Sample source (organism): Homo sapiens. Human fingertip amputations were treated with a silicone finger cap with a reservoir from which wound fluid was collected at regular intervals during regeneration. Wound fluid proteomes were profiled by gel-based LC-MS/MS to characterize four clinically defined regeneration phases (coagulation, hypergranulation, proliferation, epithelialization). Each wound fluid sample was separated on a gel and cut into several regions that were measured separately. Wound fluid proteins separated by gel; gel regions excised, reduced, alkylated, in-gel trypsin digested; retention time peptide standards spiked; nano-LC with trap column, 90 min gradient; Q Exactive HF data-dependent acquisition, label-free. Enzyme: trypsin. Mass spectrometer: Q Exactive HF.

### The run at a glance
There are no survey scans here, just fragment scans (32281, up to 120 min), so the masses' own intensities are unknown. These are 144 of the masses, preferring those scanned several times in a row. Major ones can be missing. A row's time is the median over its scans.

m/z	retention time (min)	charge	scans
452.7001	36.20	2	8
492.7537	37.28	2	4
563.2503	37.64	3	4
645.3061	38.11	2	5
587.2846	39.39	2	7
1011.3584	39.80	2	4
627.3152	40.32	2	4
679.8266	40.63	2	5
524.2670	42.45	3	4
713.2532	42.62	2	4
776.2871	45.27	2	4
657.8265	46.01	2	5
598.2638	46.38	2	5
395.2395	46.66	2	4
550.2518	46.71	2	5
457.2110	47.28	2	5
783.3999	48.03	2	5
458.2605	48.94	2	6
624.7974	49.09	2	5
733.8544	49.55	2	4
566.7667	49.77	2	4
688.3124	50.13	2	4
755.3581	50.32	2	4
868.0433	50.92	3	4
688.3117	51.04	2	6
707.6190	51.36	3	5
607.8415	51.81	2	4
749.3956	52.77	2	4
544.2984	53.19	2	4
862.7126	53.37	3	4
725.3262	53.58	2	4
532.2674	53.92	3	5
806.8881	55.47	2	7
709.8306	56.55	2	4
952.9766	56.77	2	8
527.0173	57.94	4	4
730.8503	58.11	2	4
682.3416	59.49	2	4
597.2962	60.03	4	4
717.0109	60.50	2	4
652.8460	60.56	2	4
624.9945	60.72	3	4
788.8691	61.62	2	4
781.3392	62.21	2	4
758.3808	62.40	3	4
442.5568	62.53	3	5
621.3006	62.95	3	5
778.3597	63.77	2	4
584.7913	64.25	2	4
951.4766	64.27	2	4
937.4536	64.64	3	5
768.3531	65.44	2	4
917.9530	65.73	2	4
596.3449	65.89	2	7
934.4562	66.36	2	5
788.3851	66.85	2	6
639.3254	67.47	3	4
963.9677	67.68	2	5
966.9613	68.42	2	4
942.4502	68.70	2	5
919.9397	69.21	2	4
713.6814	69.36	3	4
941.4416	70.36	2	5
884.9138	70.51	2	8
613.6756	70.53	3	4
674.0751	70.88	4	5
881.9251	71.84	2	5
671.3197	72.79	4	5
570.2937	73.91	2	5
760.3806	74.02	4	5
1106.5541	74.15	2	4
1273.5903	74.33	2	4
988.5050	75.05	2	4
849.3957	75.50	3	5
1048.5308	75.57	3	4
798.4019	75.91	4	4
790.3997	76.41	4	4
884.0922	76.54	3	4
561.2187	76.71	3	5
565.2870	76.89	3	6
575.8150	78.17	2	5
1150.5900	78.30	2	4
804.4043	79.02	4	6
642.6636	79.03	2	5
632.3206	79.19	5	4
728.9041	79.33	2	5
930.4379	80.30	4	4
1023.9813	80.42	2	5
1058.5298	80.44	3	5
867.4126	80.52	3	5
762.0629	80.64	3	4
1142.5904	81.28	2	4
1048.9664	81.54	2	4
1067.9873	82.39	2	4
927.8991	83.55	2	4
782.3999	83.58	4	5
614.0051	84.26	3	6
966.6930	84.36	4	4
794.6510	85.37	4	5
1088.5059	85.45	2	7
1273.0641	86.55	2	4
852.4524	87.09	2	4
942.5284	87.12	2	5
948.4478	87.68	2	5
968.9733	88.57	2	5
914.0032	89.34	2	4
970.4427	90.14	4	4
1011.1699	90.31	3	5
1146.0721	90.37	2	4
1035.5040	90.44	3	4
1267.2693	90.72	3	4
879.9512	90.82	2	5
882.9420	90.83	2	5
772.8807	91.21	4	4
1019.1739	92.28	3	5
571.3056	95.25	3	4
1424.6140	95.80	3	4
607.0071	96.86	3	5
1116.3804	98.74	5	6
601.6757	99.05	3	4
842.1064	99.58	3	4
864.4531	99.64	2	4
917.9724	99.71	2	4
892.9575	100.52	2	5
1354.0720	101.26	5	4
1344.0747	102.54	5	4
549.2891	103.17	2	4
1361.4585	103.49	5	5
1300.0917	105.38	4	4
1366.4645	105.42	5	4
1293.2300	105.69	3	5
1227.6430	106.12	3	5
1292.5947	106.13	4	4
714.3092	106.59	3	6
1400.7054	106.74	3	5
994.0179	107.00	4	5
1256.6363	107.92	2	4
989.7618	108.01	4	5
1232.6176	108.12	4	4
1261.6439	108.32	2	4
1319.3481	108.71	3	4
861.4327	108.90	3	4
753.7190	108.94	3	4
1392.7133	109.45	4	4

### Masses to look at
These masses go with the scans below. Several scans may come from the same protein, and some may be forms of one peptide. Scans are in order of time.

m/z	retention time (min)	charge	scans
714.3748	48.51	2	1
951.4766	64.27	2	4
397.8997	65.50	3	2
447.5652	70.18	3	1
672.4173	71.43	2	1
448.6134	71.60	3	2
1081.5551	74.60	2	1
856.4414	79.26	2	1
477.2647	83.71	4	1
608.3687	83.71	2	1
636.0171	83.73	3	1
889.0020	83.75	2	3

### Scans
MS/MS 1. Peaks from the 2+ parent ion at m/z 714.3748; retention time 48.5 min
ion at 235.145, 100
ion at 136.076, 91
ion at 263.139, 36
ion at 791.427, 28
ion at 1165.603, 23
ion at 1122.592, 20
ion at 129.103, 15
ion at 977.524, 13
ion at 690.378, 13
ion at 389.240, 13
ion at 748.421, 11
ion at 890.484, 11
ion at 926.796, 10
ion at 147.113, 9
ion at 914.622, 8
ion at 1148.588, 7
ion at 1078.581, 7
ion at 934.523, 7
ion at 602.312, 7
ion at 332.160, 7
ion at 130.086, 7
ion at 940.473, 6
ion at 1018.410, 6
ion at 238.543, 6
Proposed peptides:
#1 VYSTSVTGSR[+0.9840]EIK, probability 0.90
From: SH3 domain-binding glutamic acid-rich-like protein 3 (SH3BGRL3, Q9H299)
Assigned peaks: 129.103 is y1-H2O, 130.086 is y1-NH3, 136.076 is imm. Y, 147.113 is y1, 235.145 is a2, 263.139 is b2, 332.160 is b3-H2O, 389.240 is y3, 690.378 is y6, 791.427 is y7, 890.484 is y8, 977.524 is y9, 1078.581 is y10, 1148.588 is y11-NH3, 1165.603 is y11

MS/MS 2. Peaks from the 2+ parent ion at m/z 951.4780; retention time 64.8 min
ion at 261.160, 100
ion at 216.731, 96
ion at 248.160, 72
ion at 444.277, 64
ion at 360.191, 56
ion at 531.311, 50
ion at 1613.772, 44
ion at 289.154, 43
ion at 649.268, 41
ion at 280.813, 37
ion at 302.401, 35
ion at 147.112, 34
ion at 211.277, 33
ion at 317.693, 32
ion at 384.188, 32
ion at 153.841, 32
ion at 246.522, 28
Proposed peptides:
#1 [+26.0157]-VYAC[+57.0215]EVTHQGLSSPVTK, probability 0.40
From: Immunoglobulin kappa light chain (P0DOX7) (or a close relative), if the peptide is right
Assigned peaks: 147.112 is y1, 248.160 is y2, 261.160 is a2, 289.154 is b2, 360.191 is b3, 444.277 is y4, 531.311 is y5, 649.268 is b5, 1613.772 is y15

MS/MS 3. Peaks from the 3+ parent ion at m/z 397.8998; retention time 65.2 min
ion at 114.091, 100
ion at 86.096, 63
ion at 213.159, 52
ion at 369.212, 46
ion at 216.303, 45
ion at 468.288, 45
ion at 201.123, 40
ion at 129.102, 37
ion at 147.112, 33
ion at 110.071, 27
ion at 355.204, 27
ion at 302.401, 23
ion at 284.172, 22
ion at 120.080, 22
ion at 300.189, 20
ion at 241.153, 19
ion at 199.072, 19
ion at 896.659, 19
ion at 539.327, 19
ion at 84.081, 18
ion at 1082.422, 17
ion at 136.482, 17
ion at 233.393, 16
Proposed peptides:
#1 [+42.0106]-VVAGVANALAHK, probability 0.90
From: Hemoglobin subunit beta (HBB, P68871) (or a close relative)
Assigned peaks: 84.081 is imm. K-NH3, 86.096 is imm. L/I, 110.071 is imm. H, 114.091 is a1, 129.102 is y1-H2O, 147.112 is y1, 213.159 is a2, 241.153 is b2, 284.172 is y2, 355.204 is y3, 369.212 is b4, 468.288 is b5, 539.327 is b6

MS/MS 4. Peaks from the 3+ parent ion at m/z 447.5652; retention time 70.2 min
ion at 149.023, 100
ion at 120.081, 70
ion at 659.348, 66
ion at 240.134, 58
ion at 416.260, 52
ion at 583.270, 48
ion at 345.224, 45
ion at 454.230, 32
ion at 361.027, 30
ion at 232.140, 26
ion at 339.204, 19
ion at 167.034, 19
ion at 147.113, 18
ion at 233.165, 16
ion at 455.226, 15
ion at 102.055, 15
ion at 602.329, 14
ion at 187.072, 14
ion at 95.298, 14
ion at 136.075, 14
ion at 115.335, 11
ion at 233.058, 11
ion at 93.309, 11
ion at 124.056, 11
Proposed peptides:
#1 [+26.0157]-VNVDEVGGEALGR, probability 0.90
From: Hemoglobin subunit beta (HBB, P68871) (or a close relative)
Assigned peaks: 102.055 is imm. E, 187.072 is int. GE, 232.140 is y2, 240.134 is b2, 339.204 is b3, 345.224 is y3, 416.260 is y4, 454.230 is b4, 583.270 is b5, 602.329 is y6, 659.348 is y7

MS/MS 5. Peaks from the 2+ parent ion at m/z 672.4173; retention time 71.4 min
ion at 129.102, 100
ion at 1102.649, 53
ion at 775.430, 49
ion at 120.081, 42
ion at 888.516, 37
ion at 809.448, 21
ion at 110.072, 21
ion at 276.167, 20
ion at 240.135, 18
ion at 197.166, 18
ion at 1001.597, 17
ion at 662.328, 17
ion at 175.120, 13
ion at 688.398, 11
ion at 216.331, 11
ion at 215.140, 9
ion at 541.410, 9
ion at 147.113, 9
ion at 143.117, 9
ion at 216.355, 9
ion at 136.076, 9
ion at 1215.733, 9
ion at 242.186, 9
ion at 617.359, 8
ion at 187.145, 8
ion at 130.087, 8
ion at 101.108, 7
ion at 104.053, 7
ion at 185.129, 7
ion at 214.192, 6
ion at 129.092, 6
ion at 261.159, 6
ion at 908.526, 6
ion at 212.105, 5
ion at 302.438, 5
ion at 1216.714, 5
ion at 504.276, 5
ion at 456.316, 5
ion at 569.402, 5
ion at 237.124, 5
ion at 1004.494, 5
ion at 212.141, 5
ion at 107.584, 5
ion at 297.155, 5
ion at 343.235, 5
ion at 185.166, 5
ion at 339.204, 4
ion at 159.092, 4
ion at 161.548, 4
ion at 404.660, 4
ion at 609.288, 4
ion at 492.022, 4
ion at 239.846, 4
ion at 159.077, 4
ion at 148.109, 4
Proposed peptides:
#1 KITLLSALVETR, probability 0.99
From: Alpha-1-antichymotrypsin (SERPINA3, P01011)
Assigned peaks: 101.108 is a1, 175.120 is y1, 214.192 is a2, 242.186 is b2, 276.167 is y2, 343.235 is b3, 456.316 is b4, 504.276 is y4, 541.410 is a5, 569.402 is b5, 617.359 is y5, 688.398 is y6, 775.430 is y7, 888.516 is y8, 1001.597 is y9, 1102.649 is y10, 1215.733 is y11

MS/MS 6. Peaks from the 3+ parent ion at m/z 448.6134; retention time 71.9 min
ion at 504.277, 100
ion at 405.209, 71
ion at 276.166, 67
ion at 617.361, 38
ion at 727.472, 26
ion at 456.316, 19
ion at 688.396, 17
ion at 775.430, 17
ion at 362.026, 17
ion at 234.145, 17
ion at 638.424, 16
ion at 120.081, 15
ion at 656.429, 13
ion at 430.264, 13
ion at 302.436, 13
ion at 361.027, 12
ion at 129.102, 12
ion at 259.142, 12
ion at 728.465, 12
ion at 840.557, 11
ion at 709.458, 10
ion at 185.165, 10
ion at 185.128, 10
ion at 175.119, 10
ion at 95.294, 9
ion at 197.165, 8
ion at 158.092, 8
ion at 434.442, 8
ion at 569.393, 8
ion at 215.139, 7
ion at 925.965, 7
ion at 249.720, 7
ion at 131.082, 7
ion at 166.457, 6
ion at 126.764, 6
The same neutral mass as scan 5, at another charge and at about the same time. Shared peaks include that scan's b4, b5, y1, y2, y4, y5, y6 and y7.
Proposed peptides:
#1 KITLLSALVETR, probability 0.99
From: Alpha-1-antichymotrypsin (SERPINA3, P01011)
Assigned peaks: 158.092 is y1-NH3, 175.119 is y1, 185.128 is int. AL, 215.139 is int. IT, 259.142 is y2-NH3, 276.166 is y2, 405.209 is y3, 456.316 is b4, 504.277 is y4, 569.393 is b5, 617.361 is y5, 638.424 is b6-H2O, 656.429 is b6, 688.396 is y6, 709.458 is b7-H2O, 727.472 is b7, 775.430 is y7, 840.557 is b8

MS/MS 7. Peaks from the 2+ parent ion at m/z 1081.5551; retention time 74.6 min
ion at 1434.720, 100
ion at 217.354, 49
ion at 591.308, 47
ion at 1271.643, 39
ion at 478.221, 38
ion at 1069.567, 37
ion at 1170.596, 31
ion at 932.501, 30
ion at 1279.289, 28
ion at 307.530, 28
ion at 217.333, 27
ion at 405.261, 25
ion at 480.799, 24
Proposed peptides:
#1 ILEDGSIYTTHDLILSSER, probability 0.90
From: Desmocollin-1 (DSC1, Q08554)
Assigned peaks: 478.221 is y4, 591.308 is y5, 932.501 is y8, 1069.567 is y9, 1170.596 is y10, 1271.643 is y11, 1434.720 is y12

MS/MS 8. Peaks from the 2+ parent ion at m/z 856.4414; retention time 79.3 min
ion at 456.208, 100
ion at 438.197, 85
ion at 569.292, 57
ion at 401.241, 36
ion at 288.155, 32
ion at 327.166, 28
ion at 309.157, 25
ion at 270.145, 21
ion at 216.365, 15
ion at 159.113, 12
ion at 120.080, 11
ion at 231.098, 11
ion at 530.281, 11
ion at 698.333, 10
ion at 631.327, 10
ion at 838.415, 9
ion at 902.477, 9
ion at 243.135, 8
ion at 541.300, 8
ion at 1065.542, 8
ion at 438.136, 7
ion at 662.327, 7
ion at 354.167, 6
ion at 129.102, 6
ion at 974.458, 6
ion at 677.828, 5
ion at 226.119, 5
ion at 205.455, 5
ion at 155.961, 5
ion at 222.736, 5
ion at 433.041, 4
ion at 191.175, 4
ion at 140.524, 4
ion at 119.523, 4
Proposed peptides:
#1 KWNTTLYEGTWRR via the M+1 peak, probability 0.55
From: Calpain-1 catalytic subunit (CAPN1, P07384), if the peptide is right
Assigned peaks: 530.281 is b4, 631.327 is b5

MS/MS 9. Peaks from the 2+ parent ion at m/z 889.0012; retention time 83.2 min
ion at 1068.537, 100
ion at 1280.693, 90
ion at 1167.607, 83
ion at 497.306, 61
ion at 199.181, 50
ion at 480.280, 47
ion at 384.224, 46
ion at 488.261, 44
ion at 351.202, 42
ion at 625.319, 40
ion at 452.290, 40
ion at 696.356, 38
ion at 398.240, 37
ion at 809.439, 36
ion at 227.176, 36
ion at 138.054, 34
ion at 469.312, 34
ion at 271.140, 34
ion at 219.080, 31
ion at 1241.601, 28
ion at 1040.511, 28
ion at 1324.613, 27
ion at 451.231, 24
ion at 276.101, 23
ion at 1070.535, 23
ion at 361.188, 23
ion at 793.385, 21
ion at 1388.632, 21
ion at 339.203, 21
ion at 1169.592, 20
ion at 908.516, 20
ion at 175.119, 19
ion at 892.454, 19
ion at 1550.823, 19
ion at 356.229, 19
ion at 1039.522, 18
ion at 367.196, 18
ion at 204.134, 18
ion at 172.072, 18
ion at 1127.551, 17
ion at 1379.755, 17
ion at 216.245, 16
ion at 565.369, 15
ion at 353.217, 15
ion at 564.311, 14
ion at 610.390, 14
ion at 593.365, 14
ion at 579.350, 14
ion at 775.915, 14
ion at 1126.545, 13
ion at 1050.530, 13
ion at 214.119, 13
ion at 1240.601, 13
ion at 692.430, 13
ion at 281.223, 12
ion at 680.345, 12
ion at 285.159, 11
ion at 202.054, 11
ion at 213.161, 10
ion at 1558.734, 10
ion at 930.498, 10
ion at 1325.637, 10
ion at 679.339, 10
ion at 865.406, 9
Proposed peptides:
#1 LLGNVLVC[+57.0215]VLAHHFGK, probability 0.99
From: Hemoglobin subunit beta (HBB, P68871) (or a close relative)
Assigned peaks: 172.072 is int. GN, 199.181 is a2, 204.134 is y2, 213.161 is int. VL, 214.119 is int. NV, 227.176 is b2, 271.140 is int. GNV, 351.202 is y3, 384.224 is int. LGNV, 398.240 is b4, 469.312 is a5, 480.280 is b5-NH3, 488.261 is y4, 497.306 is b5, 593.365 is b6-NH3, 610.390 is b6, 625.319 is y5, 692.430 is b7-NH3, 696.356 is y6, 775.915 is y14(2+), 809.439 is y7, 908.516 is y8, 1068.537 is y9, 1167.607 is y10, 1280.693 is y11, 1379.755 is y12, 1550.823 is y14

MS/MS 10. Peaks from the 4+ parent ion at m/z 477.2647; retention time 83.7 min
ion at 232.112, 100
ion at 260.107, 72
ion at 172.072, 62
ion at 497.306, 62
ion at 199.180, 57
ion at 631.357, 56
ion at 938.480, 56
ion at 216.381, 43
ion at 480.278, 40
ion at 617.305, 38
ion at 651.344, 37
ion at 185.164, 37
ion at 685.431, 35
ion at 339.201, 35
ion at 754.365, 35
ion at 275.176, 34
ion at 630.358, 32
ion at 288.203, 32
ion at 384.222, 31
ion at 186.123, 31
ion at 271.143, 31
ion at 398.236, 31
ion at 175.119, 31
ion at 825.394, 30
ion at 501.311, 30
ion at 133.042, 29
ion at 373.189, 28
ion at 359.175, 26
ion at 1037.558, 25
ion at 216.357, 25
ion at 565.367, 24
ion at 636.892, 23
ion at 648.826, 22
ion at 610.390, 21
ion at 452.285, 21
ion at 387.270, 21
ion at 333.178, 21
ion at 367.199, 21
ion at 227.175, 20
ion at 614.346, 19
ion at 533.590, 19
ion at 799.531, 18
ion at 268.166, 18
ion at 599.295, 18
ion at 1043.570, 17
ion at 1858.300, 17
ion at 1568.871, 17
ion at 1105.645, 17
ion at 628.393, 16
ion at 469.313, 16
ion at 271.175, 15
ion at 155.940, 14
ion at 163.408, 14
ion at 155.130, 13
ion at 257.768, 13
Against scan 9, the neutral mass is about 129.04 Da heavier. Shared peaks include that scan's b2, b4, b5 and b6. Shifted by that mass: scan 9's y2 to 333.178 (y3 here), y4 to 617.305 (y5 here), y5 to 754.365 (y6 here), y6 to 825.394 (y7 here), y7 to 938.480 (y8 here).
Proposed peptides:
#1 LLGNVLVC[+57.0215]VLAHHFGKE, probability 0.99
From: Hemoglobin subunit beta (HBB, P68871) (or a close relative)
Assigned peaks: 133.042 is imm. C(cam), 199.180 is a2, 227.175 is b2, 232.112 is y4-NH3(2+), 333.178 is y3, 359.175 is int. VC[+57.0215]V, 373.189 is int. LVC[+57.0215], 384.222 is int. LGNV, 398.236 is b4, 469.313 is a5, 480.278 is b5-NH3, 497.306 is b5, 599.295 is y10(2+), 610.390 is b6, 617.305 is y5, 648.826 is y11(2+), 754.365 is y6, 825.394 is y7, 938.480 is y8, 1037.558 is y9

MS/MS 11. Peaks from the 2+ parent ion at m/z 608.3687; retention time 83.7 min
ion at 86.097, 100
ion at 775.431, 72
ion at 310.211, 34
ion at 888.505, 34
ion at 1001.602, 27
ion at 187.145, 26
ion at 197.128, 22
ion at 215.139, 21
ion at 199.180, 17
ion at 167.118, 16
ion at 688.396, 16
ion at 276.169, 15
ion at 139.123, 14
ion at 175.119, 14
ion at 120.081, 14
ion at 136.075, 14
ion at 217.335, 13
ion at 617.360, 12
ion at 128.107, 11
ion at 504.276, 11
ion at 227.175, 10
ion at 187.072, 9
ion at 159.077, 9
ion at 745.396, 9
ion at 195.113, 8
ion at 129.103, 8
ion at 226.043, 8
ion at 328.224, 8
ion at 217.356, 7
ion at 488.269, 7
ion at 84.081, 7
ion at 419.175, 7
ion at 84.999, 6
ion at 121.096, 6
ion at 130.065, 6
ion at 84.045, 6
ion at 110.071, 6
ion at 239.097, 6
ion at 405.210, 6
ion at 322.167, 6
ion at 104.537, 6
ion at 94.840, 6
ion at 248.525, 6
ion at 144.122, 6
Against scan 6, this peptide measures about 128.10 Da lighter. Recurring here: scan 6's y1, y2, y3, y4, y5, y6 and y7. Shifted by that mass: scan 6's b4 to 328.224 (b3 here).
Proposed peptides:
#1 ITLLSALVETR, probability 0.99
From: Alpha-1-antichymotrypsin (SERPINA3, P01011)
Assigned peaks: 84.045 is imm. E-H2O, 86.097 is imm. L/I, 159.077 is int. SA, 175.119 is y1, 187.145 is a2, 197.128 is b2-H2O, 199.180 is int. LL-CO, 215.139 is b2, 227.175 is int. LL, 276.169 is y2, 310.211 is b3-H2O, 328.224 is b3, 405.210 is y3, 504.276 is y4, 617.360 is y5, 688.396 is y6, 775.431 is y7, 888.505 is y8, 1001.602 is y9

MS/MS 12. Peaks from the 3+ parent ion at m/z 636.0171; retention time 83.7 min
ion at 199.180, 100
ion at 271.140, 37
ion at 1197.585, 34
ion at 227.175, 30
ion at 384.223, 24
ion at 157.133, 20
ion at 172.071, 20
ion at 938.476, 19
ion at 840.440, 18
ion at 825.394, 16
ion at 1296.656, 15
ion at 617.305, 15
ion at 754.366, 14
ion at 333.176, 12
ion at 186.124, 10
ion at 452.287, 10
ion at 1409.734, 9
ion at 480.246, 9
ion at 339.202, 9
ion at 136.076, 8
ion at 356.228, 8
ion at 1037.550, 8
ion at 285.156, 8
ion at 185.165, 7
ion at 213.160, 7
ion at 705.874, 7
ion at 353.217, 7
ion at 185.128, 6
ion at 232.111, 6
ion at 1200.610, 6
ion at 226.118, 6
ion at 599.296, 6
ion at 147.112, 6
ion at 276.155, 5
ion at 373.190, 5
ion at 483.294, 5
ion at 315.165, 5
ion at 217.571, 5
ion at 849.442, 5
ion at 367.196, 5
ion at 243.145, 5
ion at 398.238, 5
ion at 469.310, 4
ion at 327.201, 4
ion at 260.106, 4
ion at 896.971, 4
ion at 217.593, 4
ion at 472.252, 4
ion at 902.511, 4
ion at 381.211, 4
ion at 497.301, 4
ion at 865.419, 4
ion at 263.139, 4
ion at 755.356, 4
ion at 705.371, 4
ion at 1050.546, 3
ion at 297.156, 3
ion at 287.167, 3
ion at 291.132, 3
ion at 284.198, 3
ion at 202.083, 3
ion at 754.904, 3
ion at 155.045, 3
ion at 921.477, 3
The same neutral mass as scan 10, at another charge and at about the same time. The peaks in common include scan 10's b5, y3, y5, y6, y7, y8, y9 and y10(2+).
Proposed peptides:
#1 LLGNVLVC[+57.0215]VLAHHFGKE, probability 0.99
From: Hemoglobin subunit beta (HBB, P68871) (or a close relative)
Assigned peaks: 157.133 is int. LA-CO, 172.071 is int. GN, 185.128 is int. LA, 185.165 is int. VL-CO, 186.124 is int. GK, 199.180 is a2, 213.160 is int. VL, 227.175 is b2, 232.111 is y4-NH3(2+), 260.106 is int. VC[+57.0215], 271.140 is int. GNV, 276.155 is y2, 284.198 is b3, 285.156 is int. LGN, 315.165 is y3-H2O, 327.201 is int. NVL, 333.176 is y3, 373.190 is int. LVC[+57.0215], 381.211 is b4-NH3, 384.223 is int. LGNV, 398.238 is b4, 469.310 is a5, 480.246 is y4, 497.301 is b5, 599.296 is y10(2+), 617.305 is y5, 705.371 is y12(2+), 754.366 is y6, 754.904 is y13(2+), 825.394 is y7, 840.440 is y15(2+), 896.971 is y16(2+), 938.476 is y8, 1037.550 is y9, 1197.585 is y10, 1296.656 is y11, 1409.734 is y12

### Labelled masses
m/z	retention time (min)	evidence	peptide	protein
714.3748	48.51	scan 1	VYSTSVTGSR[+0.9840]EIK	SH3BGRL3
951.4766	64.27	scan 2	[+26.0157]-VYAC[+57.0215]EVTHQGLSSPVTK (only a guess)	Immunoglobulin kappa light chain (P0DOX7) (or a close relative), if the peptide is right
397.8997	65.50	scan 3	[+42.0106]-VVAGVANALAHK	HBB (or a close relative)
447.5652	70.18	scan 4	[+26.0157]-VNVDEVGGEALGR	HBB (or a close relative)
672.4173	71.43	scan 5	KITLLSALVETR	SERPINA3
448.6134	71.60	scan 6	KITLLSALVETR	SERPINA3
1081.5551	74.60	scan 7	ILEDGSIYTTHDLILSSER	DSC1
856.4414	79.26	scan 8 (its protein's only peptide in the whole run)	KWNTTLYEGTWRR via the M+1 peak (uncertain)	CAPN1, if the peptide is right (rests on one peptide)
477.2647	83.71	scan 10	LLGNVLVC[+57.0215]VLAHHFGKE	HBB (or a close relative)
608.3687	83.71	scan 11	ITLLSALVETR	SERPINA3
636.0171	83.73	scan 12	LLGNVLVC[+57.0215]VLAHHFGKE	HBB (or a close relative)
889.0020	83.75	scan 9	LLGNVLVC[+57.0215]VLAHHFGK	HBB (or a close relative)

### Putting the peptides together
- Scans 3, 4, 9, 10 and 12: 4 peptides of Hemoglobin subunit beta (HBB, P68871). These scans cover residues 19-31, 106-122 and 134-145 of its 147 residues. 1 of the peptides could also come from a close relative.
- Scans 5, 6 and 11: 2 peptides of Alpha-1-antichymotrypsin (SERPINA3, P01011). These scans cover residues 379-390 of its 423 residues.